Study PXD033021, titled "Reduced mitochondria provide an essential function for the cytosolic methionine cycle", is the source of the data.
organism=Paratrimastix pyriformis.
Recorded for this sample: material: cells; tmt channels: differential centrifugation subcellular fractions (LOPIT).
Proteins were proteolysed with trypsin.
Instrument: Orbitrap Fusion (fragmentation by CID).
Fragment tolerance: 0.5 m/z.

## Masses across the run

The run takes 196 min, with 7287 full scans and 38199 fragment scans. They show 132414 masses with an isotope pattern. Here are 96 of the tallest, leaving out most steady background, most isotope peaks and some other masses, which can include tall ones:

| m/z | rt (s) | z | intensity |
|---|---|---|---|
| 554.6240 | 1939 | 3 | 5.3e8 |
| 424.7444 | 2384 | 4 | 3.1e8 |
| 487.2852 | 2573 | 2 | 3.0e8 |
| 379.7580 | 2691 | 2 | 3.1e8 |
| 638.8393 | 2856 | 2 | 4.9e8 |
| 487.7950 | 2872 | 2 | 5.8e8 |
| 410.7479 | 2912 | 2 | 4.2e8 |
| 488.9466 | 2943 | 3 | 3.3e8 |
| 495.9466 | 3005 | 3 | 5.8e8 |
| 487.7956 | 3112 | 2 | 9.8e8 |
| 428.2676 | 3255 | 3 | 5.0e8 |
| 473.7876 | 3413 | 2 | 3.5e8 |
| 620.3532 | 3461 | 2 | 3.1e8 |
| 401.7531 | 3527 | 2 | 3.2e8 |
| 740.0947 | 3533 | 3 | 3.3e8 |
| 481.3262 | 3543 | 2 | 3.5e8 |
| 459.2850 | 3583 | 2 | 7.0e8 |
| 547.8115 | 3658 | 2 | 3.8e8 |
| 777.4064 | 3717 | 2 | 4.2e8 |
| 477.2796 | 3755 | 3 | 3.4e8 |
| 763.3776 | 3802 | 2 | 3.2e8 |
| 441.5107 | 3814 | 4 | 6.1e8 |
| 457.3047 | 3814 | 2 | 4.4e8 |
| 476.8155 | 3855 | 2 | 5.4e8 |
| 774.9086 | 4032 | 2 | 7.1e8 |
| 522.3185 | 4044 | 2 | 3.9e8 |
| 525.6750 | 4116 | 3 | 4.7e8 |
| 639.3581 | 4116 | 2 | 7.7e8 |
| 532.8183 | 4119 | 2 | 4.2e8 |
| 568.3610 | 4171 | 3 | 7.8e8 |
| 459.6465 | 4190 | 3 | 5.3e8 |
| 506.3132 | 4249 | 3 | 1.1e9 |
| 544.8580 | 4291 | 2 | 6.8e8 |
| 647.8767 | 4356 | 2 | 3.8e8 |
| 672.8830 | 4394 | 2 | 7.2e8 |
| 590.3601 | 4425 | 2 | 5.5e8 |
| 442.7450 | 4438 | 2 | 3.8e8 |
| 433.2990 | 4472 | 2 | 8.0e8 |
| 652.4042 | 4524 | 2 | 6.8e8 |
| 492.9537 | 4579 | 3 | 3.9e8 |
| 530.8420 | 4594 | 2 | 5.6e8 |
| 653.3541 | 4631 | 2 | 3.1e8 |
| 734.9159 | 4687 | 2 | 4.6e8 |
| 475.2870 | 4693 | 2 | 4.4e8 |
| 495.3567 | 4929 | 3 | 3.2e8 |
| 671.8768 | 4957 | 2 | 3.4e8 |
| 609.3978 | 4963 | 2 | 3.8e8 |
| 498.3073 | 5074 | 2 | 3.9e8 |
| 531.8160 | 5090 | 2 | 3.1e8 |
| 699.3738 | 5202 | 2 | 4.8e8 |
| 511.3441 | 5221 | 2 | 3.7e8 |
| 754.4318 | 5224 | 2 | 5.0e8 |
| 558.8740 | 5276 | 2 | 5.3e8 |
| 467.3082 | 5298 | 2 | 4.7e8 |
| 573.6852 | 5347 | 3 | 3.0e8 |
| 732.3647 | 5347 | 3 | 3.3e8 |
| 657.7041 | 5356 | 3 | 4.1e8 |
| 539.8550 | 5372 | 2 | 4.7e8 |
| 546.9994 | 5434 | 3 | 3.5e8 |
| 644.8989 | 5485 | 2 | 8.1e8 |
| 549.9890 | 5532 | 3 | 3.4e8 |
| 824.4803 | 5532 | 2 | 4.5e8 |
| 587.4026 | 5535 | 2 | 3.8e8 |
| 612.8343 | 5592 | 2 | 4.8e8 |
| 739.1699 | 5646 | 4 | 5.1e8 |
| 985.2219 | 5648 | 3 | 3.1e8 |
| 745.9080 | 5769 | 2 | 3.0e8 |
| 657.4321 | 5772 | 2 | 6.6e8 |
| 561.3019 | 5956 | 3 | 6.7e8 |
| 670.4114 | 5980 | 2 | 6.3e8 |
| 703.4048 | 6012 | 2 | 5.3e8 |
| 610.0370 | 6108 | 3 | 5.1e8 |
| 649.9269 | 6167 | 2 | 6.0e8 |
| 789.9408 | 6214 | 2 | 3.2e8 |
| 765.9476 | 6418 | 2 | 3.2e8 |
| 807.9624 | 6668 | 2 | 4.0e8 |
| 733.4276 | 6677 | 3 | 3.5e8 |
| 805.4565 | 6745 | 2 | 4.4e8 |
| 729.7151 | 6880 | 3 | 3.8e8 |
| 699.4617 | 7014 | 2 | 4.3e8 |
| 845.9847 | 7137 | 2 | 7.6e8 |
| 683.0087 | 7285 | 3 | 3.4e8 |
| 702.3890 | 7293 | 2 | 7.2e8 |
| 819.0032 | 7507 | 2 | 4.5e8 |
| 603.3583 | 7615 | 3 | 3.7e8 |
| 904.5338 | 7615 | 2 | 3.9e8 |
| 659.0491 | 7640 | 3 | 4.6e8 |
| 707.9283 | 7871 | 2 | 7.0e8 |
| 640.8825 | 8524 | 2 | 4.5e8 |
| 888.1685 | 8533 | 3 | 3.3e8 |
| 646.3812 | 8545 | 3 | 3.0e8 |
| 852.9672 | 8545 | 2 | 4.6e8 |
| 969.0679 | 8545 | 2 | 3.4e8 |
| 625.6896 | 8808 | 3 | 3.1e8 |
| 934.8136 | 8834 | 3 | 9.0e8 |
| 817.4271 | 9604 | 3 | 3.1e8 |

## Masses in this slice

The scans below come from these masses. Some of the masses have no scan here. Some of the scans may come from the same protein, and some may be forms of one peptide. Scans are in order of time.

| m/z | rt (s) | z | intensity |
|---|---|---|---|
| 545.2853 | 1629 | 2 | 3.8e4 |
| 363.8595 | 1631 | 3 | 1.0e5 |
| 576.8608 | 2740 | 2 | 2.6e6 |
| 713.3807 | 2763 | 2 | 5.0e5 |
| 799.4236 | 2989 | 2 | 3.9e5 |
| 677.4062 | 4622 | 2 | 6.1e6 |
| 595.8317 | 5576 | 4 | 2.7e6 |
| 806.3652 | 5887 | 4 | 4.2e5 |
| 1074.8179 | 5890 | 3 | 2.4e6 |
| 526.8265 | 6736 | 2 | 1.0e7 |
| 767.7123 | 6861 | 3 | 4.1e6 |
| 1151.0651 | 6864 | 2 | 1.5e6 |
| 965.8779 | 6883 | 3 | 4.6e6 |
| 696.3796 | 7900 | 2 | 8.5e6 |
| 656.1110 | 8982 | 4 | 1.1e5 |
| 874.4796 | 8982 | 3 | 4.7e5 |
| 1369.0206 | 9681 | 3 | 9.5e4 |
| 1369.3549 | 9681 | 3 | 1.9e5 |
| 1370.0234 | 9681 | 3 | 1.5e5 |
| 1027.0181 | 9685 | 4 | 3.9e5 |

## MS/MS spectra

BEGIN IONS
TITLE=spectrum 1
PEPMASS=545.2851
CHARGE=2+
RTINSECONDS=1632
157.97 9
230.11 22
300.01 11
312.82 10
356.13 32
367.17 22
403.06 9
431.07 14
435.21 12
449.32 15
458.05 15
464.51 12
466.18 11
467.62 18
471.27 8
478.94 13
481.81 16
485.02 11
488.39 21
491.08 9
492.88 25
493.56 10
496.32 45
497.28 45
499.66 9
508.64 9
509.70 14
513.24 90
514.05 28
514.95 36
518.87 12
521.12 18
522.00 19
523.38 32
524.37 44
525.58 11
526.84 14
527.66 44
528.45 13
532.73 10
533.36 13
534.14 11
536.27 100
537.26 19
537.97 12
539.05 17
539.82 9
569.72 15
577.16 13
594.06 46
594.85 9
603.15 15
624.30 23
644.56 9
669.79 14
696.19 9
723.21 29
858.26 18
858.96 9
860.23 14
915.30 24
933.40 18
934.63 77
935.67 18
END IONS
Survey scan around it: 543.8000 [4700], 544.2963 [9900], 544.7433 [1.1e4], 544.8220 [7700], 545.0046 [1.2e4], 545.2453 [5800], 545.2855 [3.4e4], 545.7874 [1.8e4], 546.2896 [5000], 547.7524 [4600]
Proposed sequence: [TMT6plex]-HEQSFGR (99%)
Ions assigned:
- y1-NH3, 157.97
- b4++, 356.13
- b1, 367.17
- y4, 466.18
- b2, 496.32
- parent-H2O++, 536.27
- y5-NH3, 577.16
- y5, 594.06
- b3, 624.30
- y6, 723.21
- b5, 858.26
- b6, 915.30

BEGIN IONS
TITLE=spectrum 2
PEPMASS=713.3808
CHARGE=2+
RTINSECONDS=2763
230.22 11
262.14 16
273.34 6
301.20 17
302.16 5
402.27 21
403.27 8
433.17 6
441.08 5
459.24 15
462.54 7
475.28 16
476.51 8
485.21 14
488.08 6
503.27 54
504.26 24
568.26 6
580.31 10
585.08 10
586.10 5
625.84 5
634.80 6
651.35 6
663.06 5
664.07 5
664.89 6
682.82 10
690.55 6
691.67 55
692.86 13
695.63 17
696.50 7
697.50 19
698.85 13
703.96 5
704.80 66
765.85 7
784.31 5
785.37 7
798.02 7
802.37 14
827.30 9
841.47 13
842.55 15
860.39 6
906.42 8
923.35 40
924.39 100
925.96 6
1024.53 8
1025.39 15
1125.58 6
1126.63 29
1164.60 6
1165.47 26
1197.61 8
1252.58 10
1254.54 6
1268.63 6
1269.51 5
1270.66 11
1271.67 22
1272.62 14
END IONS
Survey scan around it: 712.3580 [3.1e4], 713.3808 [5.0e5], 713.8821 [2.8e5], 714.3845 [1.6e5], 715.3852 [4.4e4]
Proposed sequence: [TMT6plex]-ATTPPSGPPESR (99%)
Ions assigned:
- y2, 262.14
- a1, 273.34
- b1, 301.20
- b2, 402.27
- a3, 475.28
- b3-H2O, 485.21
- b3, 503.27
- b3 13C, 504.26
- y5-NH3, 568.26
- b5, 697.50
- parent-H2O++, 704.80
- b6, 784.31
- b7, 841.47
- y9-NH3, 906.42
- y9, 923.35
- y10, 1024.53
- y11, 1125.58
- b10, 1164.60

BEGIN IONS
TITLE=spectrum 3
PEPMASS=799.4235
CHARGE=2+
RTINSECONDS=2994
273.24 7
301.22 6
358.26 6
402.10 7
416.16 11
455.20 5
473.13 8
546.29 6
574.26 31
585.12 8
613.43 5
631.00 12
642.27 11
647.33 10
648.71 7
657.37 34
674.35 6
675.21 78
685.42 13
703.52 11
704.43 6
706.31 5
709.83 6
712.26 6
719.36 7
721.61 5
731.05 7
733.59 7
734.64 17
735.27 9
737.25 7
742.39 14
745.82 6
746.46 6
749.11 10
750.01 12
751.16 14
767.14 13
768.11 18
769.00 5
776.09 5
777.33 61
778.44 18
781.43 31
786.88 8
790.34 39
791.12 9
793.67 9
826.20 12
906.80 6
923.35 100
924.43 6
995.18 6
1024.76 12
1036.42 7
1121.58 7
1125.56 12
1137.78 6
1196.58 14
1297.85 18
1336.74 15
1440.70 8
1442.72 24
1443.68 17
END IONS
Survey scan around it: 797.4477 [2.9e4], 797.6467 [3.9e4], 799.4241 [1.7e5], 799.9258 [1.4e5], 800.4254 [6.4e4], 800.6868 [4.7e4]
Relative to scan 2, this peptide measures about 172.09 Da heavier. The peaks in common include scan 2's b1, b2, y9 and y11. Shifted by that mass: that scan's b3 to 675.21 (b5 here), b10 to 1336.74 (b12 here), y10 to 1196.58 (y12 here).
Proposed sequence: [TMT6plex]-ATATTPPSGPPESR (99%)
Ions assigned:
- a1, 273.24
- b1, 301.22
- b2, 402.10
- b3-H2O, 455.20
- b3, 473.13
- a4, 546.29
- b4, 574.26
- y5, 585.12
- y6, 642.27
- a5, 647.33
- b5-H2O, 657.37
- b5, 675.21
- y7-NH3, 712.26
- parent-H2O++, 790.34
- y8, 826.20
- y9, 923.35
- y9 13C, 924.43
- y11, 1125.56
- y12, 1196.58
- y13, 1297.85
- b12, 1336.74

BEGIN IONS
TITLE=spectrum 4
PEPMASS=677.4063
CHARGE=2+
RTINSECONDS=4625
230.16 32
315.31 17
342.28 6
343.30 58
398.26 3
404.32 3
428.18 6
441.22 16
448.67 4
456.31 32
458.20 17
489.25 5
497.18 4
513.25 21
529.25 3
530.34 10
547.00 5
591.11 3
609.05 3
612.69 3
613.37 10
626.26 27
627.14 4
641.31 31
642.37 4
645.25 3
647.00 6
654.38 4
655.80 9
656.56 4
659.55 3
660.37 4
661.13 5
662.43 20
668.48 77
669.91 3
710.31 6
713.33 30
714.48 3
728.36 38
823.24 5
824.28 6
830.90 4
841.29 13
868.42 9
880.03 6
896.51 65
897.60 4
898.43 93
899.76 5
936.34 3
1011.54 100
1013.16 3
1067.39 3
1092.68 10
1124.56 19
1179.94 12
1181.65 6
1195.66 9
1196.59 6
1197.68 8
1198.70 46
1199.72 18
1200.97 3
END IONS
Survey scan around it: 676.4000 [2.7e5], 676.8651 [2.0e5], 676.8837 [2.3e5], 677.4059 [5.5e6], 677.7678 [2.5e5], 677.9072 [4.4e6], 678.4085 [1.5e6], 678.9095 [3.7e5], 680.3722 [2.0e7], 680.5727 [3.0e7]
Proposed sequence: [TMT6plex]-LLGQSPAPVSR (99%)
Ions assigned:
- a1, 315.31
- b1, 343.30
- y4-NH3, 441.22
- b2, 456.31
- y4, 458.20
- b3, 513.25
- y5, 529.25
- a4, 613.37
- y6, 626.26
- y6 13C, 627.14
- b4, 641.31
- b4 13C, 642.37
- parent-H2O++, 668.48
- b5-H2O, 710.31
- y7, 713.33
- y7 13C, 714.48
- b5, 728.36
- y8-NH3, 824.28
- y8, 841.29
- a7, 868.42
- b7, 896.51
- b7 13C, 897.60
- y9, 898.43
- y10, 1011.54
- b9, 1092.68

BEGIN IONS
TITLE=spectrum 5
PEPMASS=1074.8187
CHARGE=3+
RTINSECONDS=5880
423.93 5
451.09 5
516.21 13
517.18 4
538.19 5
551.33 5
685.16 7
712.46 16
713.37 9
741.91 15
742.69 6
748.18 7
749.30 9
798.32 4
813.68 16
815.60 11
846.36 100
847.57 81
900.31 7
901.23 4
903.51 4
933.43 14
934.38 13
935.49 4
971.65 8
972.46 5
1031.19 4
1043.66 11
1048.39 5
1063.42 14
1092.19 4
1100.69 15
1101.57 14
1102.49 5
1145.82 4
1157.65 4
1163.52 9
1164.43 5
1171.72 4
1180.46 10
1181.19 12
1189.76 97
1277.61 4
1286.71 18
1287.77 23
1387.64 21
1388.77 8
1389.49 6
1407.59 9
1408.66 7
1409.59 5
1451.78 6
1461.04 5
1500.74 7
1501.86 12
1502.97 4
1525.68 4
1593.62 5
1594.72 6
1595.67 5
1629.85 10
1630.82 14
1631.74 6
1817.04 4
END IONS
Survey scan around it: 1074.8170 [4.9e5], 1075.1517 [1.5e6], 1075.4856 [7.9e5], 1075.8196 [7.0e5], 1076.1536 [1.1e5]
Proposed sequence: [TMT6plex]-TANPVTSAEGETLEGEDEDDSPPNSFER (99%)
Ions assigned:
- y7++, 423.93
- b3, 516.21
- b3 13C, 517.18
- y4, 538.19
- b5, 712.46
- b5 13C, 713.37
- y6, 749.30
- b6, 813.68
- b14++, 815.60
- y7, 846.36
- y8, 933.43
- b8, 971.65
- b8 13C, 972.46
- y9, 1048.39
- b9, 1100.69
- b20++, 1145.82
- b10, 1157.65
- y10, 1163.52
- y10 13C, 1164.43
- b21-H2O++ or b21-NH3++, 1180.46
- b11, 1286.71
- b12, 1387.64
- b12 13C, 1388.77
- y12-H2O, 1389.49
- y12, 1407.59
- y12 13C, 1408.66
- b13, 1500.74
- y14, 1593.62
- y14 13C, 1594.72
- b14, 1629.85

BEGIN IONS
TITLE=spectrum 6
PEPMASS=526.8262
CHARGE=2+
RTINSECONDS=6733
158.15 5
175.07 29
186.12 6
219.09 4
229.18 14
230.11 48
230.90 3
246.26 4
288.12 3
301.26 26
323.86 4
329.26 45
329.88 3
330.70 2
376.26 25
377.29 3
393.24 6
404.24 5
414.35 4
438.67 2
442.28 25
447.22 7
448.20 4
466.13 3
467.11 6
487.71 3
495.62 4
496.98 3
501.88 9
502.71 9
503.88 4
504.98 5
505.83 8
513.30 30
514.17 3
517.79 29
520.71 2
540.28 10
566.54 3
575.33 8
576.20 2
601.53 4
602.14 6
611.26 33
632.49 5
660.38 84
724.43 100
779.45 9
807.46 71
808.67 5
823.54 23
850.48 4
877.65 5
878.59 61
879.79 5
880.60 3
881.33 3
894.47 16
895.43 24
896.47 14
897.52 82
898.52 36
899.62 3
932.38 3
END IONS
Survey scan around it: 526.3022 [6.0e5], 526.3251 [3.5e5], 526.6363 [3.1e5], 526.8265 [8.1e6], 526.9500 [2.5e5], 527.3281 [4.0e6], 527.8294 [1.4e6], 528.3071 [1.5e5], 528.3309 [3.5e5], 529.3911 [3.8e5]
Proposed sequence: [TMT6plex]-VIAFFAR (99%)
Ions assigned:
- y1-NH3, 158.15
- y1, 175.07
- y2-NH3, 229.18
- y2, 246.26
- a1, 301.26
- b1, 329.26
- y3-NH3, 376.26
- y3-NH3 13C, 377.29
- y3, 393.24
- a2, 414.35
- b2, 442.28
- b3, 513.30
- b3 13C, 514.17
- parent-H2O++, 517.79
- y4, 540.28
- y5, 611.26
- b4, 660.38
- y6, 724.43
- a5, 779.45
- b5, 807.46
- a6, 850.48
- b6, 878.59

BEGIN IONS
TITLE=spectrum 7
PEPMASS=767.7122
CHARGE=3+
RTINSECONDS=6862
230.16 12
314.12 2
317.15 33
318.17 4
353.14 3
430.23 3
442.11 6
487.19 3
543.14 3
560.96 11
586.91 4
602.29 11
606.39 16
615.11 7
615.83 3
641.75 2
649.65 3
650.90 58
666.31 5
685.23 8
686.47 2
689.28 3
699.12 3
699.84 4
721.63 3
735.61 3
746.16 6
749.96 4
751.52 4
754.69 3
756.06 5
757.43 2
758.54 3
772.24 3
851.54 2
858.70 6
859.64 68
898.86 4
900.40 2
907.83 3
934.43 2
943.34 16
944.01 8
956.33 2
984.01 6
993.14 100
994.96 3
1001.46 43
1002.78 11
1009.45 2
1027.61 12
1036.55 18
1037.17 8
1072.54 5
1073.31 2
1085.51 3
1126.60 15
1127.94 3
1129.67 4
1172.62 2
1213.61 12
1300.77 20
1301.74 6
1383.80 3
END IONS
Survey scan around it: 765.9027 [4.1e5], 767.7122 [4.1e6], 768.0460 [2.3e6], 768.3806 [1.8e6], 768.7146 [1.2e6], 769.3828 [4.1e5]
Proposed sequence: [TMT6plex]-SDAVSGLPESGAPC[Carbamidomethyl]GSLAVSPN (99%)
Ions assigned:
- y2, 230.16
- y3 or b1, 317.15
- y5, 487.19
- b4, 602.29
- b11-H2O++, 606.39
- b12++, 650.90
- b5, 689.28
- b7, 859.64
- b18++, 943.34
- b19++, 993.14
- y10, 1001.46
- b20-H2O++, 1027.61
- b20++, 1036.55
- y11, 1072.54
- b9, 1085.51
- y12, 1129.67
- b10, 1172.62
- b12, 1300.77
- b12 13C, 1301.74

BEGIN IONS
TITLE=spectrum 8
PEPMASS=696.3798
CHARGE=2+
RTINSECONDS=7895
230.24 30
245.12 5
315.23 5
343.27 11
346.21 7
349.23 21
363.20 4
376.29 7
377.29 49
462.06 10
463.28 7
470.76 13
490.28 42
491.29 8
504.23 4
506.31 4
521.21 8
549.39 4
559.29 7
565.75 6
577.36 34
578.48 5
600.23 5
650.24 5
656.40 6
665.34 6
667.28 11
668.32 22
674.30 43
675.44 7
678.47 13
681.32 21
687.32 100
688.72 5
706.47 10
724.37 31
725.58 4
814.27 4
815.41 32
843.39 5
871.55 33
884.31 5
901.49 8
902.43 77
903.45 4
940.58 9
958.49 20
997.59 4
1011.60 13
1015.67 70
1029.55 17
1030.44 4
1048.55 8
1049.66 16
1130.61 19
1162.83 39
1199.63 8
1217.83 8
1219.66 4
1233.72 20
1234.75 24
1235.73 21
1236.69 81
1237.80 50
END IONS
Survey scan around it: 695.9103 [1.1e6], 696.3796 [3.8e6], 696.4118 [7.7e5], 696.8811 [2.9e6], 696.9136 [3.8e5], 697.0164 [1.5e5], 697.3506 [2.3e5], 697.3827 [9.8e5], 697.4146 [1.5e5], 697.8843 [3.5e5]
Proposed sequence: [TMT6plex]-FLSFFSATSR (99%)
Ions assigned:
- y2-NH3, 245.12
- y3-NH3, 346.21
- a1, 349.23
- y3, 363.20
- b1, 377.29
- b2, 490.28
- b2 13C, 491.29
- y5-NH3, 504.23
- y5, 521.21
- a3, 549.39
- b3-H2O, 559.29
- b3, 577.36
- b3 13C, 578.48
- y6-H2O, 650.24
- y6, 668.32
- parent-H2O++, 687.32
- b4-H2O, 706.47
- b4, 724.37
- y7, 815.41
- b5, 871.55
- y8, 902.43
- y8 13C, 903.45
- b6-H2O, 940.58
- b6, 958.49
- y9-H2O, 997.59
- b7-H2O, 1011.60
- y9, 1015.67
- b7, 1029.55
- b7 13C, 1030.44
- b8, 1130.61
- b9-H2O, 1199.63

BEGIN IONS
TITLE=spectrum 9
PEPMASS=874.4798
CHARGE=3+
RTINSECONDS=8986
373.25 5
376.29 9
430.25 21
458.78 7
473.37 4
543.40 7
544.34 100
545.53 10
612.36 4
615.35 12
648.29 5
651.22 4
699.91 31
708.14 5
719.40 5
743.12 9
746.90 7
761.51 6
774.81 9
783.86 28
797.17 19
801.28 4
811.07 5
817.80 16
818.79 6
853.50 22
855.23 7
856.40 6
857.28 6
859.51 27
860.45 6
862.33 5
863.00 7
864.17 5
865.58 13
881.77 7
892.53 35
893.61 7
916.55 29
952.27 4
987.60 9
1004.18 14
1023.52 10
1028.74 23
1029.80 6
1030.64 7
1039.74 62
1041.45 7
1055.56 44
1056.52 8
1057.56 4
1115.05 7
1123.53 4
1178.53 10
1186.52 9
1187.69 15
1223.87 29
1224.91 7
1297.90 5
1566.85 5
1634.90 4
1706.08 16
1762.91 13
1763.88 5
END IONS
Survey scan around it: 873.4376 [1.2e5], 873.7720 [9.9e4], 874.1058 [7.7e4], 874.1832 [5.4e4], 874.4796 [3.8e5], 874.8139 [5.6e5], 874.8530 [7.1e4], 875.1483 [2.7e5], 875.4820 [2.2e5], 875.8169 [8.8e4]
Proposed sequence: [TMT6plex]-ASLFLMYPAPQDAAGPFAPAK[TMT6plex] (99%)
Ions assigned:
- y1, 376.29
- y2-NH3 or y6++, 430.25
- y7++, 458.78
- a3, 473.37
- y3, 544.34
- y3 13C, 545.53
- y4, 615.35
- b4, 648.29
- y11++, 651.22
- y12++, 699.91
- b5, 761.51
- y14++, 783.86
- b13++, 817.80
- b14++, 853.50
- y6, 859.51
- y6 13C, 860.45
- y15++, 865.58
- b6, 892.53
- b6 13C, 893.61
- y7, 916.55
- y8, 987.60
- b17++, 1004.18
- b18-H2O++, 1030.64
- b18++, 1039.74
- b7, 1055.56
- b7 13C, 1056.52
- b20++, 1123.53
- b9, 1223.87
- b9 13C, 1224.91
- y14, 1566.85
- b13, 1634.90
- b14, 1706.08
- b15, 1762.91
- b15 13C, 1763.88

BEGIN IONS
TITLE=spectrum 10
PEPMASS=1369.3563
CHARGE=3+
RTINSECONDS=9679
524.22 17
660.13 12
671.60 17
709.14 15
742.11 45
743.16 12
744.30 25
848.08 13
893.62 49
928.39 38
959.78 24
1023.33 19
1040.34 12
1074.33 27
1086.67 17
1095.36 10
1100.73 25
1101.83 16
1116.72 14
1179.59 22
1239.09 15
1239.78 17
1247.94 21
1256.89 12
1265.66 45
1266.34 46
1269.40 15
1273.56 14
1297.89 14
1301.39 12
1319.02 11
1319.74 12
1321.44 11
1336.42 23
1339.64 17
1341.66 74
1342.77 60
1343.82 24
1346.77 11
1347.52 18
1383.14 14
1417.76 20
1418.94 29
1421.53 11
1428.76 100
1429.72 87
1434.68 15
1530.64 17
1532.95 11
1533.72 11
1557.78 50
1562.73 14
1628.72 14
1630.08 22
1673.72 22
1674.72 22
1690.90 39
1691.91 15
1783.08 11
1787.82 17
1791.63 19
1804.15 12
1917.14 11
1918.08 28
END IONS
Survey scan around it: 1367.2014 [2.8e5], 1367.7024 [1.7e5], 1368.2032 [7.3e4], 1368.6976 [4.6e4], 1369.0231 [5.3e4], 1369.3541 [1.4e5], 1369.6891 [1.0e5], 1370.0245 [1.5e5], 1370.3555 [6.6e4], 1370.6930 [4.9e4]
Proposed sequence: [TMT6plex]-ATQTLLQFDAVDGTLIETATGTAESPQSTSVAFGYER via the M+1 peak (98%)
Ions assigned:
- y4, 524.22
- y12++ or y5, 671.60
- y6, 742.11
- y6 13C, 743.16
- b5, 744.30
- y8, 928.39
- b18++, 1074.33
- y21++, 1095.36
- b19-H2O++, 1100.73
- y10, 1116.72
- b21-H2O++, 1179.59
- b22++, 1239.09
- b23-H2O++, 1265.66
- b24++, 1339.64
- y12, 1341.66
- y12 13C, 1342.77
- b25++, 1383.14
- b11, 1417.76
- y13, 1428.76
- b12, 1532.95
- y14, 1557.78
- y15, 1628.72
- b14, 1690.90
- b14 13C, 1691.91
- b33++, 1791.63
- b15, 1804.15
- b16, 1917.14

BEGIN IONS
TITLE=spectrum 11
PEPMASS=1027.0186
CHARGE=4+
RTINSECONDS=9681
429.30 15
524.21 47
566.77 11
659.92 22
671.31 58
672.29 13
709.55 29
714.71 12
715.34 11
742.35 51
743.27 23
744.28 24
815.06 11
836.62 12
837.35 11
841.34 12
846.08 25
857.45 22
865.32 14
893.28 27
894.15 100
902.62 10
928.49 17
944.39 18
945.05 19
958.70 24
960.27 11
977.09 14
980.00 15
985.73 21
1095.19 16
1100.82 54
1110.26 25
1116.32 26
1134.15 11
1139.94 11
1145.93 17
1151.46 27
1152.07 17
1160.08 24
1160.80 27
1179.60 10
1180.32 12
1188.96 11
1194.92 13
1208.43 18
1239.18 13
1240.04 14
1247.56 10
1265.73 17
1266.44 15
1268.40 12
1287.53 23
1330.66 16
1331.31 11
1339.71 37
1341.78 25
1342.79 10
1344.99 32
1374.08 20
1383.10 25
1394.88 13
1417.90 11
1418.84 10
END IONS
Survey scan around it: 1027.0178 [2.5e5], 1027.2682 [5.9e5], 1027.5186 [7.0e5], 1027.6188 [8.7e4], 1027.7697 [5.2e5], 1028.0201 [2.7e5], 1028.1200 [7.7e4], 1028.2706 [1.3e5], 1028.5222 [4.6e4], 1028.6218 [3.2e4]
Proposed sequence: [TMT6plex]-ATQTLLQFDAVDGTLIETATGTAESPQSTSVAFGYER (99%)
Ions assigned:
- y4, 524.21
- y5, 671.31
- y5 13C, 672.29
- y6, 742.35
- y6 13C, 743.27
- b5, 744.28
- y15++, 815.06
- y7, 841.34
- b6, 857.45
- y17++, 894.15
- y8, 928.49
- y18++, 944.39
- y19++, 980.00
- b7, 985.73
- y21++, 1095.19
- b19-H2O++, 1100.82
- y10, 1116.32
- y22++ or b20-H2O++, 1151.46
- b20++, 1160.08
- b21++, 1188.96
- y23++, 1208.43
- b22++, 1239.18
- b9, 1247.56
- y25++, 1287.53
- y12, 1341.78
- y12 13C, 1342.79
- y26++, 1344.99
- b11, 1417.90
- b11 13C, 1418.84

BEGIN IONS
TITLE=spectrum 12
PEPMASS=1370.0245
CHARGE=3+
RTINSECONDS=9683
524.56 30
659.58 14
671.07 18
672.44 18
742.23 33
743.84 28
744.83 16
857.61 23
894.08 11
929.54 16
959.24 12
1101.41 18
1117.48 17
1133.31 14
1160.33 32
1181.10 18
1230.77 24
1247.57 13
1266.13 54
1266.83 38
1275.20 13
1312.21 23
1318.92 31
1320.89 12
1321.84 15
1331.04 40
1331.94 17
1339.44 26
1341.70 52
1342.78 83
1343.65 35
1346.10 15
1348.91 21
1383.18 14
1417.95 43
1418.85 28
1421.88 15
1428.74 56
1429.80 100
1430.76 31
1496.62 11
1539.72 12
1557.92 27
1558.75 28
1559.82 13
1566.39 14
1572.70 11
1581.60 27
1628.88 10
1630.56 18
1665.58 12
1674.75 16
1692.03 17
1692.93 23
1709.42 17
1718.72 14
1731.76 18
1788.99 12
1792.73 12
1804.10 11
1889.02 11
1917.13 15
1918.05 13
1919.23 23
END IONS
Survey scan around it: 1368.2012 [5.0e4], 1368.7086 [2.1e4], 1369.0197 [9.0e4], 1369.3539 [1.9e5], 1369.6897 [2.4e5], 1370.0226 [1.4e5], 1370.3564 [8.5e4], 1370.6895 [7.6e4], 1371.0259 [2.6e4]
Proposed sequence: [TMT6plex]-ATQTLLQFDAVDGTLIETATGTAESPQSTSVAFGYER via the M+3 peak (90%)
Ions assigned:
- y4, 524.56
- y6, 742.23
- b6, 857.61
- y17++, 894.08
- b20++, 1160.33
- b23-H2O++, 1266.13
- b10, 1318.92
- b24++, 1339.44
- y12, 1341.70
- b25++, 1383.18
- b11, 1417.95
- b11 13C, 1418.85
- y13, 1428.74
- y28++, 1429.80
- y14-H2O, 1539.72
- y14, 1557.92
- y14 13C, 1558.75
- y15, 1628.88
- b15, 1804.10
- b16, 1917.13
- b16 13C, 1918.05

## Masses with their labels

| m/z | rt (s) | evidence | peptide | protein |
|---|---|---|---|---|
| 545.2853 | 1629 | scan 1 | [TMT6plex]-HEQSFGR | Uncharacterized protein (A0ABQ8U5H4) |
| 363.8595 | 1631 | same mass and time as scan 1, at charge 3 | [TMT6plex]-HEQSFGR | Uncharacterized protein (A0ABQ8U5H4) |
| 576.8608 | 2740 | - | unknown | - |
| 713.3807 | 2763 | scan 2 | [TMT6plex]-ATTPPSGPPESR | Uncharacterized protein (A0ABQ8U5H4) |
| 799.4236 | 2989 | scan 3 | [TMT6plex]-ATATTPPSGPPESR | Uncharacterized protein (A0ABQ8U5H4) |
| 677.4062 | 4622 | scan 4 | [TMT6plex]-LLGQSPAPVSR | Uncharacterized protein (A0ABQ8U5H4) |
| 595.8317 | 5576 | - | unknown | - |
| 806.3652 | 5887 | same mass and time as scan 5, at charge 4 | [TMT6plex]-TANPVTSAEGETLEGEDEDDSPPNSFER | Uncharacterized protein (A0ABQ8U5H4) |
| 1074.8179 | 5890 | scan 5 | [TMT6plex]-TANPVTSAEGETLEGEDEDDSPPNSFER | Uncharacterized protein (A0ABQ8U5H4) |
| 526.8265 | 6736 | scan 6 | [TMT6plex]-VIAFFAR | Uncharacterized protein (A0ABQ8U5H4) |
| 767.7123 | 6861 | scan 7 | [TMT6plex]-SDAVSGLPESGAPC[Carbamidomethyl]GSLAVSPN | Uncharacterized protein (A0ABQ8U5H4) |
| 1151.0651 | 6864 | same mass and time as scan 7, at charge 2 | [TMT6plex]-SDAVSGLPESGAPC[Carbamidomethyl]GSLAVSPN | Uncharacterized protein (A0ABQ8U5H4) |
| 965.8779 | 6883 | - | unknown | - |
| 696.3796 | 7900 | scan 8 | [TMT6plex]-FLSFFSATSR | Uncharacterized protein (A0ABQ8U5H4) |
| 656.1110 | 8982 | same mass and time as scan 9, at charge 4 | [TMT6plex]-ASLFLMYPAPQDAAGPFAPAK[TMT6plex] | Uncharacterized protein (A0ABQ8U5H4) |
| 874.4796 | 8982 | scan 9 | [TMT6plex]-ASLFLMYPAPQDAAGPFAPAK[TMT6plex] | Uncharacterized protein (A0ABQ8U5H4) |
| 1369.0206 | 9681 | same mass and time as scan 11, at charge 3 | [TMT6plex]-ATQTLLQFDAVDGTLIETATGTAESPQSTSVAFGYER | Uncharacterized protein (A0ABQ8U5H4) |
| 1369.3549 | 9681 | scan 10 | [TMT6plex]-ATQTLLQFDAVDGTLIETATGTAESPQSTSVAFGYER via the M+1 peak | Uncharacterized protein (A0ABQ8U5H4) |
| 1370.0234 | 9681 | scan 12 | [TMT6plex]-ATQTLLQFDAVDGTLIETATGTAESPQSTSVAFGYER via the M+3 peak | Uncharacterized protein (A0ABQ8U5H4) |
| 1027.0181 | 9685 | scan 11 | [TMT6plex]-ATQTLLQFDAVDGTLIETATGTAESPQSTSVAFGYER | Uncharacterized protein (A0ABQ8U5H4) |

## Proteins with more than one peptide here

- Scans 1, 2, 3, 4, 5, 6, 7, 8, 9, 10, 11 and 12: 10 peptides of Uncharacterized protein (PAPYR_10654, A0ABQ8U5H4). These scans cover residues 45-58, 257-278, 384-394, 531-574, 914-923, 928-955, 1314-1320 and 1654-1674 of its 2111 residues.